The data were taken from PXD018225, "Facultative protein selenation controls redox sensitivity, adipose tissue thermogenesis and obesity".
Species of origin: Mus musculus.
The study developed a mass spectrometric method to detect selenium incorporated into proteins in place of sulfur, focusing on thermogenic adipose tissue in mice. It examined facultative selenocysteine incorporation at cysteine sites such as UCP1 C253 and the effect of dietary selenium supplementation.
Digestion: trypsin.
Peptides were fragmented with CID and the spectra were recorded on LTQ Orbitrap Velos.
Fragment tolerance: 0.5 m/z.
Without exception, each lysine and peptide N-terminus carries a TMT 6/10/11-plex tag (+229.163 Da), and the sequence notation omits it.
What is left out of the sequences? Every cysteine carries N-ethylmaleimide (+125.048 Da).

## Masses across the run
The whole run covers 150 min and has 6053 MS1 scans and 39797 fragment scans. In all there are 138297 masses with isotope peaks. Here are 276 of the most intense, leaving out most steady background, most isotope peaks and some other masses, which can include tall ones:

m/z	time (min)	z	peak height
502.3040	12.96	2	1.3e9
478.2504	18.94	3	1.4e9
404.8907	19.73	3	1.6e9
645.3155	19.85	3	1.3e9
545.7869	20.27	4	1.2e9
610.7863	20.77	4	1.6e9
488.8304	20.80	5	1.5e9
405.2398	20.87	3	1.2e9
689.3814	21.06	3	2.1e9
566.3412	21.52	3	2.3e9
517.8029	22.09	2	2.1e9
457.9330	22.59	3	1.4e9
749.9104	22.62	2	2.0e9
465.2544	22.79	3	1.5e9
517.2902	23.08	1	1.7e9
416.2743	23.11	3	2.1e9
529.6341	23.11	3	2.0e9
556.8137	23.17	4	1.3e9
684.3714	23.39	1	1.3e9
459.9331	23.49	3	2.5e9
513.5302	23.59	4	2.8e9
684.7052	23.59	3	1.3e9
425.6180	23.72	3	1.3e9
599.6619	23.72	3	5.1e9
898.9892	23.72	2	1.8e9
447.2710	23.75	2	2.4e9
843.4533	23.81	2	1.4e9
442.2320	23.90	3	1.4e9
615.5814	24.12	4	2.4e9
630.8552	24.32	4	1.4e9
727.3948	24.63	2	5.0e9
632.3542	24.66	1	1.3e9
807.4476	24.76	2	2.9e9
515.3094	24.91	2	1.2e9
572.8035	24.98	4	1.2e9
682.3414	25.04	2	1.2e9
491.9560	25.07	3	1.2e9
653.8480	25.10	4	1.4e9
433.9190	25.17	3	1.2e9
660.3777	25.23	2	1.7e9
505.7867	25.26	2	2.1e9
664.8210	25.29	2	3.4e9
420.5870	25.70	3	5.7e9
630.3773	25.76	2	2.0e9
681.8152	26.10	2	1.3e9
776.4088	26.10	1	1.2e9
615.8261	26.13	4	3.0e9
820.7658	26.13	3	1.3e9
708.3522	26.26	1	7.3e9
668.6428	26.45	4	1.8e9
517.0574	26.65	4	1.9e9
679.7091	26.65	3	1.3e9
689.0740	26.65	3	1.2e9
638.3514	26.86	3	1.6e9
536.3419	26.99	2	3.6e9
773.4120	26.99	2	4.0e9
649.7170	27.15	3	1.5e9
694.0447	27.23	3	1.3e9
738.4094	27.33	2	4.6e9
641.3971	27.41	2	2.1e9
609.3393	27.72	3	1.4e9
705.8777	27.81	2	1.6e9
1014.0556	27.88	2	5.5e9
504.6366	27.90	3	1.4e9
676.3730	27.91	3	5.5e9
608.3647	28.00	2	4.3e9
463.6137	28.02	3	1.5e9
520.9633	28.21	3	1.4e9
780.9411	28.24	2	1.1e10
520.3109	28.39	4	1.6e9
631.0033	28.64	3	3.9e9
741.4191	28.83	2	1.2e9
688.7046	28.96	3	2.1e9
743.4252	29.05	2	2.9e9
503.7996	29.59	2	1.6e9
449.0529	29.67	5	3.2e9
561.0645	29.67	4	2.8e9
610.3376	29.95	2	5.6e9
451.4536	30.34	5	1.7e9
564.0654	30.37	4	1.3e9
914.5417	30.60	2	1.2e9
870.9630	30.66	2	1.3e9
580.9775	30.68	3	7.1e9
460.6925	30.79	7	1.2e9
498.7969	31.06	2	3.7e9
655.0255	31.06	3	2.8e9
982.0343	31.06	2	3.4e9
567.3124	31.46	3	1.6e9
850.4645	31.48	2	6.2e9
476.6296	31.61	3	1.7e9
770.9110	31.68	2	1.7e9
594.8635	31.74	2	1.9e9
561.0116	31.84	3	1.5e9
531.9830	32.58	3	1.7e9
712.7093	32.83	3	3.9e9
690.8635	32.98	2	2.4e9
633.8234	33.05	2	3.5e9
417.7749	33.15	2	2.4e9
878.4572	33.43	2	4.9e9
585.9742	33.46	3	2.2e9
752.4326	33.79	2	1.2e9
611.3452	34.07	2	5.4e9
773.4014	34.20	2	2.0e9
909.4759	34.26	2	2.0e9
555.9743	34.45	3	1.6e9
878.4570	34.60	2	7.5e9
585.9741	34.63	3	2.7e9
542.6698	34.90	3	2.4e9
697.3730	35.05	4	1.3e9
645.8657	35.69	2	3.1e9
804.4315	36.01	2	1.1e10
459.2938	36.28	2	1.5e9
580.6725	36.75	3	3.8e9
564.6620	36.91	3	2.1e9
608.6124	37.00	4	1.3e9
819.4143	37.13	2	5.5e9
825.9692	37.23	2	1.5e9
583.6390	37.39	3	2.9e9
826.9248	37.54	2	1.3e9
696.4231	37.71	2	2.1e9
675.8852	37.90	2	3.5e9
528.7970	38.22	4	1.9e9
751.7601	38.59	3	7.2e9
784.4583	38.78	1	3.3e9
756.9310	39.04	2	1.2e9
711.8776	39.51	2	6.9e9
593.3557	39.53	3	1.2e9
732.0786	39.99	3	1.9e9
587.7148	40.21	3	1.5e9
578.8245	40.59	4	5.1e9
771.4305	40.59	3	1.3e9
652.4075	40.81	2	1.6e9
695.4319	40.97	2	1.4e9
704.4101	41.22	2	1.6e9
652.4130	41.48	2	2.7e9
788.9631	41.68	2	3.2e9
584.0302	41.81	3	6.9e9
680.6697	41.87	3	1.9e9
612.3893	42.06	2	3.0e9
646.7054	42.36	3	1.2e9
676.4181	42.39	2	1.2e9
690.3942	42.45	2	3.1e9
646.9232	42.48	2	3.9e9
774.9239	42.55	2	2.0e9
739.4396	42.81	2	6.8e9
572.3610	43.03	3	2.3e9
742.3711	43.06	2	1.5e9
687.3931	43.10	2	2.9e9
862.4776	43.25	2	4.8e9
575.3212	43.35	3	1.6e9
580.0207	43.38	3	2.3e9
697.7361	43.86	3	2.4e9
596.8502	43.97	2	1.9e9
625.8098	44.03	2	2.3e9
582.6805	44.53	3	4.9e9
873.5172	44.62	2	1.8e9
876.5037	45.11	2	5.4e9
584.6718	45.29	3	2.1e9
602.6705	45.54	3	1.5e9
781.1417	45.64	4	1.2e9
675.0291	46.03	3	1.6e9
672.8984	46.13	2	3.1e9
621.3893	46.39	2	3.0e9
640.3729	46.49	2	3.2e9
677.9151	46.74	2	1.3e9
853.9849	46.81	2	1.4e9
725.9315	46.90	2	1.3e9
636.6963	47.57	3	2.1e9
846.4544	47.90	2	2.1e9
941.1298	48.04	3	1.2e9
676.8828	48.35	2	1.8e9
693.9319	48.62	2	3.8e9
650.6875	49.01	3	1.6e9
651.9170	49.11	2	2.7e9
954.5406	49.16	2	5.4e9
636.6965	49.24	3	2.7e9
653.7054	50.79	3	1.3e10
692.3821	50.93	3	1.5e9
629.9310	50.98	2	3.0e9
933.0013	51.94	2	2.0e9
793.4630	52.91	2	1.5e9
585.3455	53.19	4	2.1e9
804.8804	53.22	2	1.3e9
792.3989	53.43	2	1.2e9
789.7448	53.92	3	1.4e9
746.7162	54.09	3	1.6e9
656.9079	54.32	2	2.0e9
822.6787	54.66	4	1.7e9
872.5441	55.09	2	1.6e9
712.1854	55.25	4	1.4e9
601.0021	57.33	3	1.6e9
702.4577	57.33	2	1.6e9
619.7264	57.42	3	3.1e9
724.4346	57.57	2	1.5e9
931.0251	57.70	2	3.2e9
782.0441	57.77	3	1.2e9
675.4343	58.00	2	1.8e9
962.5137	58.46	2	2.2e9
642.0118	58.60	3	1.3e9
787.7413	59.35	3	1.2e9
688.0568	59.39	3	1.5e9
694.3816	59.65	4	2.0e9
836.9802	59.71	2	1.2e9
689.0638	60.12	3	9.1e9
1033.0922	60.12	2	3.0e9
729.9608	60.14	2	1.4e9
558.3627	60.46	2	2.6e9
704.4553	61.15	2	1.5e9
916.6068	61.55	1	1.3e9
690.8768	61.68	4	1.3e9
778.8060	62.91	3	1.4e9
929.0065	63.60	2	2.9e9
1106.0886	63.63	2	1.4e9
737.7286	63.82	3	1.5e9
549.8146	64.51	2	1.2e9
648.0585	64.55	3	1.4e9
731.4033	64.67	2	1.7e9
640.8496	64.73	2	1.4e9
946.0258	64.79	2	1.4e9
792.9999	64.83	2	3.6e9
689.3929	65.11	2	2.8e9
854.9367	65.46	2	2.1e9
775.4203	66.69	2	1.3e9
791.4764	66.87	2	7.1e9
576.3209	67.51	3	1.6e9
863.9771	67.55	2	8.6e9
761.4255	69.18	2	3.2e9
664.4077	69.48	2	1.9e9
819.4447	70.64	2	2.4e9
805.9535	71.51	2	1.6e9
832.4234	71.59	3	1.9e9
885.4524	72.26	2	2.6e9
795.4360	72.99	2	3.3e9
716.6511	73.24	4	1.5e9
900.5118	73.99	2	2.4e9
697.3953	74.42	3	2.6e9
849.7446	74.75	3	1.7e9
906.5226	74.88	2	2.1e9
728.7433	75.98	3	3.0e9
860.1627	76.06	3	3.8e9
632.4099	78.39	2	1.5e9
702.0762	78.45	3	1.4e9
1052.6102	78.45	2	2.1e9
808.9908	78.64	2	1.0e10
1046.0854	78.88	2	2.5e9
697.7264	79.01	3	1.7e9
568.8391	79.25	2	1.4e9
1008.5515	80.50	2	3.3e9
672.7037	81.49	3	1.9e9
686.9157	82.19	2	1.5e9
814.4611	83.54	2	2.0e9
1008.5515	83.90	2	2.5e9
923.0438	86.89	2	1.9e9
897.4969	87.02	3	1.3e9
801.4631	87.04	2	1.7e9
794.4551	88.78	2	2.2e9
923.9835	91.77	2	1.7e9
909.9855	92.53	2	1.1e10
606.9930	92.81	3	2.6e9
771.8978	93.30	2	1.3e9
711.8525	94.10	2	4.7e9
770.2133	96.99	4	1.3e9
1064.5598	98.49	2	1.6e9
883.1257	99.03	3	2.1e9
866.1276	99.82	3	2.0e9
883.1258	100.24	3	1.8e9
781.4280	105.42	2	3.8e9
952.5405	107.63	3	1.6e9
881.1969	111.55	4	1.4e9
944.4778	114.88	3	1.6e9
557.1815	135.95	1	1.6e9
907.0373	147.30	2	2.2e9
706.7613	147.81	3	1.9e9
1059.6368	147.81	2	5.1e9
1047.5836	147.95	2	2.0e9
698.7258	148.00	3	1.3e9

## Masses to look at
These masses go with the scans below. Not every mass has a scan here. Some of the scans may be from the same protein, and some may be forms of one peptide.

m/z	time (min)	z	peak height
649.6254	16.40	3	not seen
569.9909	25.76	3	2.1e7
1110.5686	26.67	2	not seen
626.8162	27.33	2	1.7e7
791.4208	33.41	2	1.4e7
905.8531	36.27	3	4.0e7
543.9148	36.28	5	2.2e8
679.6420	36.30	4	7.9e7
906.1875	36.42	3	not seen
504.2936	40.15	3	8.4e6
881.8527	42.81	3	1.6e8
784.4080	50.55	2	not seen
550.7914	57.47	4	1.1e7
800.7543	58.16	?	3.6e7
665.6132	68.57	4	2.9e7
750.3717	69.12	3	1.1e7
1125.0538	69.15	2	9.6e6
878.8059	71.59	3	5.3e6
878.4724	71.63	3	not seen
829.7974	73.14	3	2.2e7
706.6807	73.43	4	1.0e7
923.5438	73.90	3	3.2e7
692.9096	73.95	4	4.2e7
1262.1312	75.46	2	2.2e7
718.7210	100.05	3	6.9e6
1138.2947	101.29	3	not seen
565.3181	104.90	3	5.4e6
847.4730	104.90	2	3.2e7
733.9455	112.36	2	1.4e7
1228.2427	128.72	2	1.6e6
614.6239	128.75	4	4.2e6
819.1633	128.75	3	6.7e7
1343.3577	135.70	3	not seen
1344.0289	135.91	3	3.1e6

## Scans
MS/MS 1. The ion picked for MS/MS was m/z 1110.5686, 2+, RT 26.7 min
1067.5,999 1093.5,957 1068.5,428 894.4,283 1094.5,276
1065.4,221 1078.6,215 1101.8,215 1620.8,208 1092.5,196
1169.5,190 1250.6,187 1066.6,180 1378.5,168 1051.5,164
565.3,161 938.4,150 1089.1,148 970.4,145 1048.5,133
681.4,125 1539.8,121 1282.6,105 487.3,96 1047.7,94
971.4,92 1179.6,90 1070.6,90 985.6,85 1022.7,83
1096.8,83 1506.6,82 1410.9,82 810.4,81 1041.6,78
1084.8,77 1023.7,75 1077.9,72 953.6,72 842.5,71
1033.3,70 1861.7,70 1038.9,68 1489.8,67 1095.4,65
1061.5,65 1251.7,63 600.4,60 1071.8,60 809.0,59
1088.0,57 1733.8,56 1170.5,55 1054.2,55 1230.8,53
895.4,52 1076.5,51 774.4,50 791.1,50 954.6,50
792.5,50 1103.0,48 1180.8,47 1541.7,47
Annotation:
y6	681.4
y7	810.4
y8	938.4
y9	1051.5
y10	1179.6
y11	1250.6
y12	1378.5
y13	1506.6
y14	1620.8
y15	1733.8
b2	487.3
b3	600.4
b5	842.5
b6	970.4
b7	1041.6
b8	1169.5
b9	1282.6
b11	1539.8
y9-H2O	1033.3
parent-H2O^2	1101.8
b6+i	971.4
b8+i	1170.5
y11+i	1251.7
Leading candidate: EQINQQAQLQEFGQSSR
Confidence: 0.99
From: Ubiquitin carboxyl-terminal hydrolase 34 (Usp34, Q6ZQ93)

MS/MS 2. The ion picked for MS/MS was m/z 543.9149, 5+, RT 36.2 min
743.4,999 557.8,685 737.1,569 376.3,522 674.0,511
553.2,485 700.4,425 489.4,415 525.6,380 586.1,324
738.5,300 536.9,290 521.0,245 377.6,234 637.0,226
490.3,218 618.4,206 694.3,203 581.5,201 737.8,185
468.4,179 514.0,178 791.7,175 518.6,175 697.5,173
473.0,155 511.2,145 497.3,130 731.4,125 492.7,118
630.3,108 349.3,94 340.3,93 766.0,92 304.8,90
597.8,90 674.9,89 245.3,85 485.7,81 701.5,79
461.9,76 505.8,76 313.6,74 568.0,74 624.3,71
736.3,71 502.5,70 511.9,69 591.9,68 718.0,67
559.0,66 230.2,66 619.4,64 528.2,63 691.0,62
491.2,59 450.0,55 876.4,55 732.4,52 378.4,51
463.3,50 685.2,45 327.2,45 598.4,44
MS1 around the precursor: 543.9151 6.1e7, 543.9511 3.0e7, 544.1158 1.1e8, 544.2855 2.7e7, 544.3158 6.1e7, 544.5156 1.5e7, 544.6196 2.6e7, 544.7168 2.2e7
Annotation:
y1	376.3
y2	489.4
y2^2	245.3
y3	618.4
y10^2	718.0
y11^2	791.7
y15^3	674.0
b5^2	349.3
b7^2	461.9
b9^2	568.0
b17^3	700.4
b18^3	743.4
b5 or y16^3	697.5
y4 or y17^3	731.4
y3+i	619.4
Leading candidate: ASHTAPQVLFSHREPPLELK
Confidence: 0.99
From: Actin-related protein 2/3 complex subunit 2 (Arpc2, Q9CVB6)

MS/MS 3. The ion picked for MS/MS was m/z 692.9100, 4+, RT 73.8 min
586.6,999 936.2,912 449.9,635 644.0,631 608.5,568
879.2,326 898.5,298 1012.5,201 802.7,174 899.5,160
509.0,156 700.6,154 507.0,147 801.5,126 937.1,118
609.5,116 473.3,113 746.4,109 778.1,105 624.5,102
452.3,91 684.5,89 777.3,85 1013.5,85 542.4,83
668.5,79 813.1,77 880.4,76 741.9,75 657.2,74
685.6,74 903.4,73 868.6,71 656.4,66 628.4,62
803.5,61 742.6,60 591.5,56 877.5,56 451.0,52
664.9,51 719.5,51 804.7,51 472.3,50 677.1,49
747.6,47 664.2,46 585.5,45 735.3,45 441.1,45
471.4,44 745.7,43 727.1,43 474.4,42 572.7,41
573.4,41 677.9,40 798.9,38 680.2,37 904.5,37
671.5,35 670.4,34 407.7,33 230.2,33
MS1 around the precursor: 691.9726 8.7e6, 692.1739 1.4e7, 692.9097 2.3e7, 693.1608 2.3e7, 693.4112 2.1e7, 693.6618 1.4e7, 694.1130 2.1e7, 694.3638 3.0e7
Annotation:
y3	591.5
y5	801.5
y6	898.5
y6^2	449.9
y7	1012.5
y7^2	507.0
y10^2	777.3
y11^2	813.1
y11^3	542.4
b7	903.4
b7^2	452.3
b8^2	509.0
b10^2	608.5
b11^2	644.0
b12^2	700.6
b13^2	879.2
b14^2	936.2
y3-H2O	573.4
y6+i	899.5
b7+i	904.5
y7+i	1013.5
Leading candidate: QGNMTAALQAALKNPPINTK
Confidence: 0.99
From: Actin-related protein 2/3 complex subunit 5 (Arpc5, Q9CPW4)

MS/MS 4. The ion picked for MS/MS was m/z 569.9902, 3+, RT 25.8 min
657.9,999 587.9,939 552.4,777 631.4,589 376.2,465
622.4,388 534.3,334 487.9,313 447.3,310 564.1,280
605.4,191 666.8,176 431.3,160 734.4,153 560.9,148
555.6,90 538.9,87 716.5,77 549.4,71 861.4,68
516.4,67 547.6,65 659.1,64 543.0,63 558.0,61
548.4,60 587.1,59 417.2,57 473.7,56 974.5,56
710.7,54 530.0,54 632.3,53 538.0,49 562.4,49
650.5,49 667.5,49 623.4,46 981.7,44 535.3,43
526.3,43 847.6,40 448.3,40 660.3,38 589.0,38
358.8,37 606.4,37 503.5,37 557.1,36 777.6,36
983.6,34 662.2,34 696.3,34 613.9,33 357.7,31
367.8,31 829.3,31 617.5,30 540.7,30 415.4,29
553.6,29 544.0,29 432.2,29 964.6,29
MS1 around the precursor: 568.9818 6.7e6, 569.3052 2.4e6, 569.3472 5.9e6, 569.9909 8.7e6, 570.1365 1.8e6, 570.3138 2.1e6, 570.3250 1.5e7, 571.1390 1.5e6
Annotation:
y1	376.2
y2	447.3
y3	534.3
y4	605.4
y5	734.4
y5^2	367.8
y6	847.6
b5	861.4
b5^2	431.3
b6	974.5
b6^2	487.9
b7^2	552.4
b8^2	587.9
b9^2	631.4
b10^2	666.8
b4-H2O	696.3
b9-H2O^2	622.4
b10-H2O^2	657.9
parent-H2O^3	564.1
y2+i	448.3
y3+i	535.3
y4+i	606.4
Leading candidate: HSM[Oxidation]LFIEASAK
Confidence: 0.99
From: Ras-related protein Rab-18 (Rab18, P35293)

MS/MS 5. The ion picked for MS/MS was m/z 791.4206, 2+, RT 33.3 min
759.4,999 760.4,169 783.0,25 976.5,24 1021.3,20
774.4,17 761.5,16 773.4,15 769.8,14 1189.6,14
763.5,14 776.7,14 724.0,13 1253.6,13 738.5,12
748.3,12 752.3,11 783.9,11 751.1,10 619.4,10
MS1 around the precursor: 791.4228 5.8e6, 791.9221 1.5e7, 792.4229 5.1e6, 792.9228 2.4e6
Annotation: none
Leading candidate: VTGSMNM[Oxidation]LNLTR
Confidence: 0.50
Other possibilities: VTGSM[Oxidation]NMLNLTR, 0.05; none of these, 0.45
From: Small ribosomal subunit protein uS5m (Mrps5, Q99N87), if the peptide is right

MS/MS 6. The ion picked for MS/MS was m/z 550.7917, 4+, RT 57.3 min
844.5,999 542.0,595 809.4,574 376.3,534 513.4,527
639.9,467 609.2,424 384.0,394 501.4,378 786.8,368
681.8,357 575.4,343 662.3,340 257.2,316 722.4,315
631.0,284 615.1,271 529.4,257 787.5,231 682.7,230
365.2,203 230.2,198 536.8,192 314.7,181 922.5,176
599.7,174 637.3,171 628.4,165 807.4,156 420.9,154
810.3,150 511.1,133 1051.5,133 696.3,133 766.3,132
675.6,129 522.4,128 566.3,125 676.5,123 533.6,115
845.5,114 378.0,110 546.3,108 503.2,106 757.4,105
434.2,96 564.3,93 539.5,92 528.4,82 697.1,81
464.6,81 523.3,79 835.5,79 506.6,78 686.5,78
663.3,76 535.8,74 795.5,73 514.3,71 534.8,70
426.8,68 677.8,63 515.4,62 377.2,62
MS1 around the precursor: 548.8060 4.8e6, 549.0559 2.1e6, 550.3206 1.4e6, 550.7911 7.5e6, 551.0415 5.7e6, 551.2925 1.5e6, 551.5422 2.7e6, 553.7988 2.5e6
Annotation: none
Leading candidate: none found

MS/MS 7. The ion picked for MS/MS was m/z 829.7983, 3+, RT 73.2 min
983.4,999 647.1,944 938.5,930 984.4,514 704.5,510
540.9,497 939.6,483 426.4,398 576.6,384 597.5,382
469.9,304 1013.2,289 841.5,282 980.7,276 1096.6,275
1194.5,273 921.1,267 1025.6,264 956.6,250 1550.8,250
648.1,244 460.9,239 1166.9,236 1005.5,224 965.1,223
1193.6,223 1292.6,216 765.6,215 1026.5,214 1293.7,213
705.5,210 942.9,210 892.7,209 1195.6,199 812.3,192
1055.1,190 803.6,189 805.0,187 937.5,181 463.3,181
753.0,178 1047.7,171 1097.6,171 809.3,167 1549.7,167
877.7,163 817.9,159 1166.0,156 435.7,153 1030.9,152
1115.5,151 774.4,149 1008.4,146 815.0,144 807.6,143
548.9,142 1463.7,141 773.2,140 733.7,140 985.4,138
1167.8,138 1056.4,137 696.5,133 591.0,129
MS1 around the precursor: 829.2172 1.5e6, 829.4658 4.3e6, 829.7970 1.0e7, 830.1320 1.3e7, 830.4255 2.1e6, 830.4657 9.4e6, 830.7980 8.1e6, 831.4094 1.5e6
Annotation:
y2	463.3
y3	576.6
y5	704.5
y6	841.5
y7	938.5
y8	1025.6
y9	1096.6
y9^2	548.9
y13^2	753.0
y14^2	809.3
b4	773.2
b6	983.4
b7^2	540.9
b8	1193.6
b8^2	597.5
b9	1292.6
b9^2	647.1
b10^2	696.5
b12	1549.7
b14^2	892.7
b15^2	921.1
b16^2	956.6
b17^2	1013.2
y16-H2O^2	877.7
b13-H2O^2	815.0
b18-H2O^2	1047.7
y7^2 or y12^3	469.9
y5+i	705.5
y7+i	939.6
b6+i	984.4
y8+i	1026.5
y9+i	1097.6
b9+i	1293.7
Leading candidate: EECGPLPIVVASPHGALSK
Confidence: 0.99
From: Small ribosomal subunit protein uS5m (Mrps5, Q99N87)

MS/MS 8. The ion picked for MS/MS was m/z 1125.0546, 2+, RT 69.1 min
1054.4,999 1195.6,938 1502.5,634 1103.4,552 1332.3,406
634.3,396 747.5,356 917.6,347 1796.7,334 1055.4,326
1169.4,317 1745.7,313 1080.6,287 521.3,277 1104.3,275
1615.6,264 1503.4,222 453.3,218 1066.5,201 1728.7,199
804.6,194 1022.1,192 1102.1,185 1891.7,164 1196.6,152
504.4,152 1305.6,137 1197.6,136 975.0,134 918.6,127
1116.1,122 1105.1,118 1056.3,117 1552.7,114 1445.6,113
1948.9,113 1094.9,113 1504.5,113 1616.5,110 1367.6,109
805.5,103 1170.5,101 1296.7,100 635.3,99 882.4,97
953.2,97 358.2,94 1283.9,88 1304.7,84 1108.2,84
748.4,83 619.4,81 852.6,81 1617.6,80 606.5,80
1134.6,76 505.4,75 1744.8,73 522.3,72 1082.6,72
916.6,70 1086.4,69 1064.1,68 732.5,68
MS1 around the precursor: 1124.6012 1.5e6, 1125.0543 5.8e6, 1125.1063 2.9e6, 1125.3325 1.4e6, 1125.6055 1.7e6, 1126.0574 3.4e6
Annotation:
y3	453.3
y7	882.4
y8	953.2
y9	1054.4
y10	1169.4
y11	1332.3
y12	1445.6
y13	1502.5
y14	1615.6
y15	1728.7
y16	1891.7
b1	358.2
b2	521.3
b3	634.3
b4	747.5
b5	804.6
b6	917.6
b7	1080.6
b8	1195.6
b9	1296.7
b10	1367.6
b12	1552.7
b14	1796.7
a3	606.5
parent-H2O^2	1116.1
b2+i	522.3
b3+i	635.3
b4+i	748.4
b5+i	805.5
b6+i	918.6
y9+i	1055.4
y10+i	1170.5
b8+i	1196.6
y13+i	1503.4
y14+i	1616.5
Leading candidate: QYLLGLYDTAGQEDYDR
Confidence: 0.99
From: Rho-related GTP-binding protein RhoQ (Rhoq, Q8R527)

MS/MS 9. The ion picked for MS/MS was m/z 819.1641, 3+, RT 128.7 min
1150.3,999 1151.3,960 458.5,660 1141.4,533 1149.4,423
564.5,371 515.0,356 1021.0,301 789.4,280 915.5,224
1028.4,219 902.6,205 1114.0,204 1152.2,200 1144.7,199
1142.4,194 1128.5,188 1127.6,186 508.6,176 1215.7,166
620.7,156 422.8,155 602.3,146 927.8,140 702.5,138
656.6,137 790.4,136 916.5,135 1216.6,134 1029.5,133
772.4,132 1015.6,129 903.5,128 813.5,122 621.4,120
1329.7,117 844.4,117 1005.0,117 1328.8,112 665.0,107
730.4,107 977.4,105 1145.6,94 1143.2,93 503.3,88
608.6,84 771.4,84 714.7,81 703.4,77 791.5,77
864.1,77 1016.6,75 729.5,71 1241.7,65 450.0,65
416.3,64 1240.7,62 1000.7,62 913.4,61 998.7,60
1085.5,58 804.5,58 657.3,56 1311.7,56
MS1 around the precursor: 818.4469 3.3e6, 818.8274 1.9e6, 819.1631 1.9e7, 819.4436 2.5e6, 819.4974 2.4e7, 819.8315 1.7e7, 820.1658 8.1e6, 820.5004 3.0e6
Annotation:
y4	702.5
y5	789.4
y6	902.6
y7	1015.6
y8	1144.7
y9	1215.7
y9^2	608.6
y10	1328.8
y10^2	665.0
y11^2	714.7
y15^2	927.8
y16^2	977.4
y17^2	1021.0
b2	416.3
b3	503.3
b4	602.3
b5	730.4
b6	844.4
b7	915.5
b8	1028.4
b9	1127.6
b9^2	564.5
b10	1240.7
b10^2	620.7
b11	1311.7
b18^2	1141.4
y7-NH3	998.7
b11^2 or y10-NH3^2	656.6
y12^2 or y5-H2O	771.4
y4+i	703.4
y5+i	790.4
y6+i	903.5
b7+i	916.5
y7+i	1016.6
b8+i	1029.5
y8+i	1145.6
y9+i	1216.6
y10+i	1329.7
Leading candidate: GESVQNALVLAELLSAVKR
Confidence: 0.99
From: Transmembrane protein 87A (Tmem87a, Q8BXN9)

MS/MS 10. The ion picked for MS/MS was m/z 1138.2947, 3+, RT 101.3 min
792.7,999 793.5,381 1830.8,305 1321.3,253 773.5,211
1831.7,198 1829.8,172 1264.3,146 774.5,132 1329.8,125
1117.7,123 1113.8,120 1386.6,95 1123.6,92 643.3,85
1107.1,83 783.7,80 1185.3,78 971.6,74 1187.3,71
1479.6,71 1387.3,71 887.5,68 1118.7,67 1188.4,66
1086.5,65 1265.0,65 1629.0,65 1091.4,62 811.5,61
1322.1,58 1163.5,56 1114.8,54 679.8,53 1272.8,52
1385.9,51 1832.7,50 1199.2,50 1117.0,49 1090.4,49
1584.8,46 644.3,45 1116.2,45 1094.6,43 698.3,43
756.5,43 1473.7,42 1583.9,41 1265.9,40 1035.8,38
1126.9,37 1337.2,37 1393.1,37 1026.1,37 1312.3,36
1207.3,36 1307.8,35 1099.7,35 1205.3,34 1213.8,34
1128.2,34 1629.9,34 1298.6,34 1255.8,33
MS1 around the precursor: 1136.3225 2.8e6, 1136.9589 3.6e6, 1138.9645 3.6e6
Annotation:
y5	773.5
y10	1583.9
y16^2	1113.8
y21^2	1385.9
b4	643.3
b6	887.5
b15	1829.8
b19^2	1264.3
y10^2 or b13-H2O^2	792.7
b4+i	644.3
y5+i	774.5
Leading candidate: NIADLMTQAGVEELDPENKIPTAQK
Confidence: 0.90
From: Heat shock factor-binding protein 1 (Hsbp1, Q9CQZ1)

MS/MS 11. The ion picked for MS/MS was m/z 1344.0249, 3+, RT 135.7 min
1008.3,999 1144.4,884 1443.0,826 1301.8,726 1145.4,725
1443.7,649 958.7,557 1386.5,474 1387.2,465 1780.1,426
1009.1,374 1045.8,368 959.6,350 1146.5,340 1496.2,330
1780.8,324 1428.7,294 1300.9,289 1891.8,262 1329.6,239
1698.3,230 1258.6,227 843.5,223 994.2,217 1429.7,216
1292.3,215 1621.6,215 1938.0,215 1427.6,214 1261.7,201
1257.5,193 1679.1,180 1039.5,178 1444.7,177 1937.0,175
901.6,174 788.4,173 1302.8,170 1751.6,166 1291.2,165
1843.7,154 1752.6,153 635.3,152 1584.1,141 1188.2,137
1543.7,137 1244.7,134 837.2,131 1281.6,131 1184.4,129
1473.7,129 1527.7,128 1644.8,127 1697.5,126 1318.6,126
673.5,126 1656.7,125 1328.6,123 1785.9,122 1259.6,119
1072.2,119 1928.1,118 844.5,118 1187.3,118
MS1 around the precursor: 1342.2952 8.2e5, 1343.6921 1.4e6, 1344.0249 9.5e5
Annotation:
y5	635.3
y10	1144.4
y11	1257.5
y12	1328.6
y13	1427.6
b4	673.5
b5	788.4
b7	1258.6
b9	1543.7
b10^2	837.2
b21^2	1386.5
b22^2	1443.0
b27^2	1697.5
b11^2 or b6	901.6
b12^2 or y18^2	958.7
y10+i	1145.4
b7+i	1259.6
Leading candidate: AQEDDLKWVEENVPSSVTDVALPALLDSDEER at M+2
Confidence: 0.85
Other possibilities: AQEDDLKWVEEN[Deamidated]VPSSVTDVALPALLDSDEER at M+1, 0.05
From: Transmembrane protein 87A (Tmem87a, Q8BXN9)

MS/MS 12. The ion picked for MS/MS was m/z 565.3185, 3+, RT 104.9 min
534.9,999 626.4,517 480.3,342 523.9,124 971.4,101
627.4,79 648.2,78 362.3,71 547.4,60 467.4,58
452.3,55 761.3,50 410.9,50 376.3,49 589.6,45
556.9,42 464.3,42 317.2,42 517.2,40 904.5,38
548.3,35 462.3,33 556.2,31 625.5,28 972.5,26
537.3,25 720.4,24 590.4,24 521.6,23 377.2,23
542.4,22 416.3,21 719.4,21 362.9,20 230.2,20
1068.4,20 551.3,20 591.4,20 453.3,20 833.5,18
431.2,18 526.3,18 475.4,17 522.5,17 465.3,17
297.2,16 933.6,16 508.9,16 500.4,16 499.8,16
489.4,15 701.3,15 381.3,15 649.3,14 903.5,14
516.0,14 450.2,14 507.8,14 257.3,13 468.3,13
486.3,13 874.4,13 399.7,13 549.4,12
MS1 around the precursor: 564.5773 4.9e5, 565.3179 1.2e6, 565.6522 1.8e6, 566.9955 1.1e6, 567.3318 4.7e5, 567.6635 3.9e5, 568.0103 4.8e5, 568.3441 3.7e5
Annotation:
y3	517.2
y4	648.2
y5	761.3
y6	874.4
y7	971.4
y8	1068.4
y8^2	534.9
b1	317.2
b2	416.3
b4	626.4
b6^2	410.9
b7	933.6
b7^2	467.4
b8^2	523.9
b4+i	627.4
y4+i	649.3
y7+i	972.5
Leading candidate: SVPLPPLIMNCR
Confidence: 0.99
From: Microfibrillar-associated protein 3-like (Mfap3l, Q9D3X9)

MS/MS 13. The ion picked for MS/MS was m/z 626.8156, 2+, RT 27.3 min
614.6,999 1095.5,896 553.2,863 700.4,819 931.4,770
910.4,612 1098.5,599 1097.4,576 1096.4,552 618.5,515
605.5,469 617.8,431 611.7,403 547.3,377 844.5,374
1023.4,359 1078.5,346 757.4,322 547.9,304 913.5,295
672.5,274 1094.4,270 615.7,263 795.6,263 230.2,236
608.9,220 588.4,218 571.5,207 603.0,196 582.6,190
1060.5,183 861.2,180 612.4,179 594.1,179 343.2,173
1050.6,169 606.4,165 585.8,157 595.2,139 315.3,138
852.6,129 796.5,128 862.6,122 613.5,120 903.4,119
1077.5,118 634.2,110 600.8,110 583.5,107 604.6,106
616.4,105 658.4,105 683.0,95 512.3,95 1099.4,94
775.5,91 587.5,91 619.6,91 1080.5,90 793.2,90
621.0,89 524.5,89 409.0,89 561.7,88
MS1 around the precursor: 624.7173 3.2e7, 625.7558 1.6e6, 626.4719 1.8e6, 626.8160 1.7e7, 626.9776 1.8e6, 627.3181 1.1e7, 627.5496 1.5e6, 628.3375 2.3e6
Annotation:
y5	553.2
y7	910.4
b1	343.2
b3	700.4
b4	757.4
b5	844.5
b6	931.4
b7	1078.5
b6-H2O	913.5
b7-H2O	1060.5
a1	315.3
a6	903.4
parent-H2O^2	617.8
Leading candidate: LCEGSSFR
Confidence: 0.99
From: Engulfment and cell motility protein 2 (Elmo2, Q8BHL5)

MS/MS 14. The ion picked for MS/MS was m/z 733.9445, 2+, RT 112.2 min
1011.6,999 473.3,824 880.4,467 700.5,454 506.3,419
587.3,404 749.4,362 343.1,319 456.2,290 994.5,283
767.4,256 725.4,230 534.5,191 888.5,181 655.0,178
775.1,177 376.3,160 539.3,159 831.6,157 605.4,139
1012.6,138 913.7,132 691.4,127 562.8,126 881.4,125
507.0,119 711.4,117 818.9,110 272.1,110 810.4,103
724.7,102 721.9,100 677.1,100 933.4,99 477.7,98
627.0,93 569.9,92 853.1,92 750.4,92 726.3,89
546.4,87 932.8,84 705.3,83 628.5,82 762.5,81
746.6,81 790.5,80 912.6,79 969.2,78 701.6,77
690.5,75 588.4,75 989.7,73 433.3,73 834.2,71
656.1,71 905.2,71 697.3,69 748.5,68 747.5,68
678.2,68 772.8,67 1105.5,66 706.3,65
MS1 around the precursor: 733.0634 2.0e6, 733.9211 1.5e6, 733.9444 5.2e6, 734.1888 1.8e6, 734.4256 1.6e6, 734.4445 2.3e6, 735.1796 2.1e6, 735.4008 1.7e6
Annotation:
y1	376.3
y6	1011.6
y6^2	506.3
y7^2	562.8
b1	343.1
b2	456.2
y5-H2O^2	433.3
y6-NH3	994.5
b6-NH3	888.5
a5	790.5
parent-H2O^2	724.7
y6+i	1012.6
Leading candidate: LLQAYSWK
Confidence: 0.50
Other possibilities: none of these, 0.50
From: Muscarinic acetylcholine receptor M1 (Chrm1, P12657), if the peptide is right

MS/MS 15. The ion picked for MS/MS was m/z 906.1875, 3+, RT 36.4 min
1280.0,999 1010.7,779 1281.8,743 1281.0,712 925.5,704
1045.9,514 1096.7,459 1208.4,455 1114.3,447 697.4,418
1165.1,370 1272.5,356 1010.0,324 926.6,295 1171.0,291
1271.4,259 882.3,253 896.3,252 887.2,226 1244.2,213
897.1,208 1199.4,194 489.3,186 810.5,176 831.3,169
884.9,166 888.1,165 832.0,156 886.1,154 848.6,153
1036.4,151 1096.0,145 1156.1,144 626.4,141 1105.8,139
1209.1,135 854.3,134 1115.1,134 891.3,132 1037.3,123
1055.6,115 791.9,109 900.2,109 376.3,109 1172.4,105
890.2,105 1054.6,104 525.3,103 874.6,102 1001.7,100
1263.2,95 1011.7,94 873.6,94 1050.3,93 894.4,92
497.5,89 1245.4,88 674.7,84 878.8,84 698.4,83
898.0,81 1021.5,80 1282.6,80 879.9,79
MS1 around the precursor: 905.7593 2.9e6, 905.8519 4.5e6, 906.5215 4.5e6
Annotation:
y1	376.3
y2	489.3
y6	925.5
y7	1054.6
y9^2	674.7
y11^2	791.9
y15^2	1010.0
y16^2	1045.9
y17^2	1096.0
y18^2	1165.1
y19^2	1208.4
b3	525.3
b4	626.4
b5	697.4
b8	1021.5
b10	1281.8
b13^2	831.3
b14^2	896.3
b18^2	1114.3
b19^2	1171.0
y5-H2O	810.5
parent-H2O^3	900.2
b5+i	698.4
y6+i	926.6
Leading candidate: ASHTAPQVLFSHREPPLELK at M+1
Confidence: 0.98
From: Actin-related protein 2/3 complex subunit 2 (Arpc2, Q9CVB6)

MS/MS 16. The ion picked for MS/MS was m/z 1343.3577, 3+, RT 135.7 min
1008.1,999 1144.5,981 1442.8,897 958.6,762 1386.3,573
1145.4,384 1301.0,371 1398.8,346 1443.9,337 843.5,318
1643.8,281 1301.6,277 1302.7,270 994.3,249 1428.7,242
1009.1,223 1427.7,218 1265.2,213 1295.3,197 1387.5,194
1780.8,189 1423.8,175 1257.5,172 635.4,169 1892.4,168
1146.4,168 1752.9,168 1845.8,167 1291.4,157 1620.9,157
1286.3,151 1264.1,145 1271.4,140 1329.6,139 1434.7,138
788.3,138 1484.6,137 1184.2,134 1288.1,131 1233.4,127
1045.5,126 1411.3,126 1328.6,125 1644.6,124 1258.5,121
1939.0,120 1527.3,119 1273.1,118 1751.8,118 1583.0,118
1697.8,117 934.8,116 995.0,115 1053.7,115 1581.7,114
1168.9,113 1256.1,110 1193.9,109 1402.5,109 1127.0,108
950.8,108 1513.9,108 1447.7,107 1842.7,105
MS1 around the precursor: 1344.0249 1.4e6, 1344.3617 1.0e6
Annotation:
y5	635.4
y10	1144.5
y11	1257.5
y12	1328.6
y13	1427.7
y15	1643.8
y27^2	1620.9
b5	788.3
b12^2	958.6
b19^2	1301.0
b21^2	1386.3
b22^2	1442.8
b24^2	1527.3
b27^2	1697.8
b17-H2O^2	1184.2
y10+i	1145.4
y11+i	1258.5
y13+i	1428.7
y15+i	1644.6
Leading candidate: AQEDDLKWVEENVPSSVTDVALPALLDSDEER
Confidence: 0.90
From: Transmembrane protein 87A (Tmem87a, Q8BXN9)

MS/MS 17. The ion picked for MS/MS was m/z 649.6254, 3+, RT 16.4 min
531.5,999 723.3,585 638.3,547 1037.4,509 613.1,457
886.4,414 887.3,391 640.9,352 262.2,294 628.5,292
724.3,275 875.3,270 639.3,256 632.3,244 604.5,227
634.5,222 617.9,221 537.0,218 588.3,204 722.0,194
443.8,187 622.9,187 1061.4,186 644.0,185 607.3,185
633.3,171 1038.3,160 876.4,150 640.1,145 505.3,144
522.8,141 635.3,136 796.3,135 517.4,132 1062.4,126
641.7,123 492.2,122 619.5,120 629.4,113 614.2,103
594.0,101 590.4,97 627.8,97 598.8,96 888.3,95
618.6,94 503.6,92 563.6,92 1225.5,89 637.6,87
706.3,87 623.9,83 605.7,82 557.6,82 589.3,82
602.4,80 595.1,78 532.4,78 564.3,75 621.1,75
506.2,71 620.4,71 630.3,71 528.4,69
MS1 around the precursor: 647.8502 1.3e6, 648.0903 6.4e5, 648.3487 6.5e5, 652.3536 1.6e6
Annotation:
y2	262.2
y4	505.3
y6	723.3
y7	886.4
y7^2	443.8
y8^2	537.0
y9^2	594.0
b9	1061.4
b9^2	531.5
b10^2	613.1
b12^2	722.0
y8-NH3^2	528.4
y10-H2O	1225.5
y6+i	724.3
b9+i	1062.4
Leading candidate: SEGGSGGNWYAM[Oxidation]ENSR
Confidence: 0.90
From: Cation-independent mannose-6-phosphate receptor (Igf2r, Q07113)

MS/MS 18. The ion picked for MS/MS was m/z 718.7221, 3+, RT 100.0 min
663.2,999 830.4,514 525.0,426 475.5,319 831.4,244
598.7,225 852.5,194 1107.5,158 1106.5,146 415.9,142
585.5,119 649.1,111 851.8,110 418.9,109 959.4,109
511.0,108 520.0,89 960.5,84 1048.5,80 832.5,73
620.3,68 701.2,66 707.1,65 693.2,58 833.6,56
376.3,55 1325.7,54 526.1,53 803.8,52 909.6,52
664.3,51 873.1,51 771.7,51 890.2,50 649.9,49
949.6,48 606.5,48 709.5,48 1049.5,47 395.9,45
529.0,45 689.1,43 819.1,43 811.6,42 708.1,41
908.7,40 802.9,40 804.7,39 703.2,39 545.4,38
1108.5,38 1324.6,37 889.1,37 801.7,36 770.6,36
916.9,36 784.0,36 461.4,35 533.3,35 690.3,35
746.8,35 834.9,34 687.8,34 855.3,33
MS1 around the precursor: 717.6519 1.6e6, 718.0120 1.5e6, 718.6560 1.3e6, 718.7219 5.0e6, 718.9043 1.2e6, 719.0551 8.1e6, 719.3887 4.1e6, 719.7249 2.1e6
Annotation:
y4	533.3
y5	620.3
y7^2	415.9
y8	959.4
y9	1106.5
b4^2	418.9
b5	949.6
b5^2	475.5
b6	1048.5
b6^2	525.0
b7^2	598.7
b8	1324.6
b8^2	663.2
b11^2	811.6
y7 or y13^2	830.4
y8+i	960.5
b6+i	1049.5
Leading candidate: QHLCLVFEPLSMNLR
Confidence: 0.99
From: Serine/threonine-protein kinase PRP4 homolog (Prp4k, Q61136)

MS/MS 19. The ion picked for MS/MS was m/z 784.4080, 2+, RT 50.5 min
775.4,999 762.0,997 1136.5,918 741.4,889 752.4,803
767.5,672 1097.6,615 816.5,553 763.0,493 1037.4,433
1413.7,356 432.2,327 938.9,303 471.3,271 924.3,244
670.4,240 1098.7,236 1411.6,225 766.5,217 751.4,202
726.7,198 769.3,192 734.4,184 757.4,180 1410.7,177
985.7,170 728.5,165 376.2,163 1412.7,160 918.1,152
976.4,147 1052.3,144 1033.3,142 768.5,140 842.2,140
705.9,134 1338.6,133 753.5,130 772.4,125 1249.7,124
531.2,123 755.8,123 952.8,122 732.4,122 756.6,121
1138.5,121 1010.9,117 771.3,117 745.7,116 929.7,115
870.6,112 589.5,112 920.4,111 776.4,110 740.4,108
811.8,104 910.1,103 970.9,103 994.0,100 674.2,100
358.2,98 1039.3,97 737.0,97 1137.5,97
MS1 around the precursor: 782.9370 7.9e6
Annotation:
y5	531.2
y9	1136.5
b5	924.3
b6	1037.4
b8	1249.7
y4 or b2	432.2
parent-H2O^2	775.4
y9+i	1137.5
Leading candidate: SDCTYIVLSGR
Confidence: 0.30
Other possibilities: none of these, 0.70
From: Patatin-like phospholipase domain-containing protein 7 (Pnpla7, A2AJ88), if the peptide is right

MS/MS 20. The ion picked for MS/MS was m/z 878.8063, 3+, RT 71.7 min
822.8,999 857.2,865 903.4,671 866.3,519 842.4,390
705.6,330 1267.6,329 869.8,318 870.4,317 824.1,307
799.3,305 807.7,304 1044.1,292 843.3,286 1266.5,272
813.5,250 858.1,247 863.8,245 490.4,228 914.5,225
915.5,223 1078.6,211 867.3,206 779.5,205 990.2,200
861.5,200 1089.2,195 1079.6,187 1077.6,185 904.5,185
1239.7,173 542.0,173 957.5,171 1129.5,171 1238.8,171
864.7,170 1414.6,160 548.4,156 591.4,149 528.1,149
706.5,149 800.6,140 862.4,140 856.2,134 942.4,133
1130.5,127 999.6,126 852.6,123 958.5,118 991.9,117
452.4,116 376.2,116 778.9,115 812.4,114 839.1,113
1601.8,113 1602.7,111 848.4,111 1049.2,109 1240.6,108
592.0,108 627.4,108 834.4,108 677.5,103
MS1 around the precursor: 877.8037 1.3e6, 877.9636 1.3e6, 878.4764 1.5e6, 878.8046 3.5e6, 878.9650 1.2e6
Annotation:
y1	376.2
y3	548.4
y4	677.5
y6	903.4
y6^2	452.4
y8	1077.6
b6^2	542.0
b7^2	591.4
b8^2	705.6
b9^2	778.9
b10^2	822.8
b11^2	866.3
b12^2	914.5
b16^2	1129.5
b4-NH3	861.5
b10-H2O^2	813.5
b11-H2O^2	857.2
b4-NH3+i	862.4
y6+i	904.5
Leading candidate: SKGFGFVCFSSPEEATK at M+1
Confidence: 0.99
From: Polyadenylate-binding protein 1 (Pabpc1, P29341) (or a close relative)

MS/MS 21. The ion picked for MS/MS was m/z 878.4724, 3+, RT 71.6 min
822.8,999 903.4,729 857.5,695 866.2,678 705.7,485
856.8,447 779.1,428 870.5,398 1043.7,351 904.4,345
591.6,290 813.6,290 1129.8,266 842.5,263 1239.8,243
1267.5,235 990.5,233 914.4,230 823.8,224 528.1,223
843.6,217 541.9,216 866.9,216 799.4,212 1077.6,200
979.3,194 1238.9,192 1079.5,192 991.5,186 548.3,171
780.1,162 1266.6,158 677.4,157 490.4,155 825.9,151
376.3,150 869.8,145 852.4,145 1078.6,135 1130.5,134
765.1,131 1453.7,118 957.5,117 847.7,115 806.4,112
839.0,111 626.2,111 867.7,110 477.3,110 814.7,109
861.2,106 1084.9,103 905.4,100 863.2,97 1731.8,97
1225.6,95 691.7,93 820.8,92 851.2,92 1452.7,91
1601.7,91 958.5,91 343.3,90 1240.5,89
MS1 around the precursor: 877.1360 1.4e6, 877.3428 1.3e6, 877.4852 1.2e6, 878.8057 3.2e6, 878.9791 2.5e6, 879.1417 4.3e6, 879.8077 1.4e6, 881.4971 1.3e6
Annotation:
y1	376.3
y2	477.3
y3	548.3
y4	677.4
y5	806.4
y6	903.4
y7	990.5
y8	1077.6
y10	1452.7
b6^2	541.9
b7^2	591.6
b8^2	705.7
b9^2	779.1
b10^2	822.8
b11^2	866.2
b12^2	914.4
b13^2	979.3
b14^2	1043.7
b16^2	1129.8
b10-H2O^2	813.6
y6+i	904.4
y7+i	991.5
y8+i	1078.6
Leading candidate: SKGFGFVCFSSPEEATK
Confidence: 0.99
From: Polyadenylate-binding protein 1 (Pabpc1, P29341) (or a close relative)

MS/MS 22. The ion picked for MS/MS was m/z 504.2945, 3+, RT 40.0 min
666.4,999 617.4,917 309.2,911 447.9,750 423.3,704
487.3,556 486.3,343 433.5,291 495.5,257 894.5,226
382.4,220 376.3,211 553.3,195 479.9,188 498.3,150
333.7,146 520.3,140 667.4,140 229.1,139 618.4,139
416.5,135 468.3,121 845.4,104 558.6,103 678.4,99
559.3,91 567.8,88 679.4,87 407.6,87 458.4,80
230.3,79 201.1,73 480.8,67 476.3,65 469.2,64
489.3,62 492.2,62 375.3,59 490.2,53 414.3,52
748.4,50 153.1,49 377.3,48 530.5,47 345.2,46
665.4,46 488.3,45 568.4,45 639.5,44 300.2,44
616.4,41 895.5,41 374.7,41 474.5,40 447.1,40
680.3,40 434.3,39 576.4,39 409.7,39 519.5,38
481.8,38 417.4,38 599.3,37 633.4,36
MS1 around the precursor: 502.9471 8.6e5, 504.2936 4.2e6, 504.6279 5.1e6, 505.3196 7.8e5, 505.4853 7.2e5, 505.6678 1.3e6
Annotation:
y1	376.3
y3	520.3
y4	617.4
y4^2	309.2
y5	748.4
y5^2	374.7
y6	845.4
y6^2	423.3
y7^2	479.9
b2	553.3
b3	666.4
b3^2	333.7
b4^2	382.4
b5	894.5
b5^2	447.9
b8^2	568.4
y4-H2O	599.3
b6-H2O^2	487.3
b8-H2O^2	559.3
parent-H2O^3	498.3
y1+i	377.3
y4+i	618.4
b3+i	667.4
b5+i	895.5
Leading candidate: WHIPMPSGK
Confidence: 0.99
From: Transmembrane protein 87A (Tmem87a, Q8BXN9)

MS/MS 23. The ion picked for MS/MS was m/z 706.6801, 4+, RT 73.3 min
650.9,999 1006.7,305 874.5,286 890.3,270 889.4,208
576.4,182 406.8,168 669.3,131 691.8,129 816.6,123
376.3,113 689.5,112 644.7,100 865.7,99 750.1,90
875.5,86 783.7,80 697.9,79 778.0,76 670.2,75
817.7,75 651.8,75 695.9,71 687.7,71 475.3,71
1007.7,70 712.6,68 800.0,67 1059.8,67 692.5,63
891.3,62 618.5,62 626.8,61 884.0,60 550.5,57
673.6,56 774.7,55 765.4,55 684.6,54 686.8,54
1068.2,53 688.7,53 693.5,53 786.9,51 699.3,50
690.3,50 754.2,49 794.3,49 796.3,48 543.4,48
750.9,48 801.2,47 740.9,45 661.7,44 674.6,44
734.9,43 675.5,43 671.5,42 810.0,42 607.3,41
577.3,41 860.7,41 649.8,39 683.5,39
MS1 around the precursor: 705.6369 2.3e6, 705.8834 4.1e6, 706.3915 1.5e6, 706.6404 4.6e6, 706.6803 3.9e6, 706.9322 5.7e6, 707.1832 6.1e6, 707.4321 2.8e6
Annotation:
y1	376.3
y3	576.4
y4	689.5
y6	874.5
b3	543.4
b5^2	406.8
b15^3	650.9
b17^2	1068.2
b18^3	750.1
b13-H2O^2	865.7
b7 or y16^2	1006.7
y3+i	577.3
y6+i	875.5
Leading candidate: TIVIRPPFLRPEVSDGQITVK
Confidence: 0.99
From: Palmitoyltransferase ZDHHC5 (Zdhhc5, Q8VDZ4)

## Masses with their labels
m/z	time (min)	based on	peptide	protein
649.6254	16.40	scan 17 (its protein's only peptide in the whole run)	SEGGSGGNWYAM[Oxidation]ENSR	Igf2r (rests on one peptide)
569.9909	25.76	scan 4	HSM[Oxidation]LFIEASAK	Rab18
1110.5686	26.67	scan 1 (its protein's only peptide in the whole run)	EQINQQAQLQEFGQSSR	Usp34 (rests on one peptide)
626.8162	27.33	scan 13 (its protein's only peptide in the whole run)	LCEGSSFR	Elmo2 (rests on one peptide)
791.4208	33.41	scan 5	VTGSMNM[Oxidation]LNLTR (uncertain)	Mrps5, if the peptide is right
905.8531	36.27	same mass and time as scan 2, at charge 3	ASHTAPQVLFSHREPPLELK	Arpc2
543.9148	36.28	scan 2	ASHTAPQVLFSHREPPLELK	Arpc2
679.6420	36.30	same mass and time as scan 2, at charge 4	ASHTAPQVLFSHREPPLELK	Arpc2
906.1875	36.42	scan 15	ASHTAPQVLFSHREPPLELK at M+1	Arpc2
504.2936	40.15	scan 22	WHIPMPSGK	Tmem87a
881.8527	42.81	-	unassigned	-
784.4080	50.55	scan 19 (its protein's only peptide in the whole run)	SDCTYIVLSGR (only a guess)	Pnpla7, if the peptide is right (rests on one peptide)
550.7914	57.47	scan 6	unassigned	-
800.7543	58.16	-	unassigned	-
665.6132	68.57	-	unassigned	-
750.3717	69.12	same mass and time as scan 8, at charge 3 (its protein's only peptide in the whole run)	QYLLGLYDTAGQEDYDR	Rhoq (rests on one peptide)
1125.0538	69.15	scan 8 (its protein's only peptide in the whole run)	QYLLGLYDTAGQEDYDR	Rhoq (rests on one peptide)
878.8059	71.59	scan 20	SKGFGFVCFSSPEEATK at M+1	Pabpc1 (or a close relative)
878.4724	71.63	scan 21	SKGFGFVCFSSPEEATK	Pabpc1 (or a close relative)
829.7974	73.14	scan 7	EECGPLPIVVASPHGALSK	Mrps5
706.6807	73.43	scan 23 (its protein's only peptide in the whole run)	TIVIRPPFLRPEVSDGQITVK	Zdhhc5 (rests on one peptide)
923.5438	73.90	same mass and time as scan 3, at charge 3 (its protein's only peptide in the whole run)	QGNMTAALQAALKNPPINTK	Arpc5 (rests on one peptide)
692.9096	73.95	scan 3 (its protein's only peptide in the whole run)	QGNMTAALQAALKNPPINTK	Arpc5 (rests on one peptide)
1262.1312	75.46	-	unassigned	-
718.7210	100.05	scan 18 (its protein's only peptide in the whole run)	QHLCLVFEPLSMNLR	Prp4k (rests on one peptide)
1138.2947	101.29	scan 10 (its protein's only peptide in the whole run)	NIADLMTQAGVEELDPENKIPTAQK	Hsbp1 (rests on one peptide)
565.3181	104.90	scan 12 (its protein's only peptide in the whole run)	SVPLPPLIMNCR	Mfap3l (rests on one peptide)
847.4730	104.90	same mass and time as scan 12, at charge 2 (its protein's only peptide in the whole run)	SVPLPPLIMNCR	Mfap3l (rests on one peptide)
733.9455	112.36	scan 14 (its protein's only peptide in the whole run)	LLQAYSWK (uncertain)	Chrm1, if the peptide is right (rests on one peptide)
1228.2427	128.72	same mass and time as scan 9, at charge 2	GESVQNALVLAELLSAVKR	Tmem87a
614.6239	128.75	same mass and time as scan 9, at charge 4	GESVQNALVLAELLSAVKR	Tmem87a
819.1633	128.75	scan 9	GESVQNALVLAELLSAVKR	Tmem87a
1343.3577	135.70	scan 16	AQEDDLKWVEENVPSSVTDVALPALLDSDEER	Tmem87a
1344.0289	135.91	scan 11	AQEDDLKWVEENVPSSVTDVALPALLDSDEER at M+2	Tmem87a

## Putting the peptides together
- Scans 9, 11, 16 and 22: 3 peptides of Transmembrane protein 87A (Tmem87a, Q8BXN9). These scans cover residues 42-50, 287-305 and 513-544 of its 555 residues.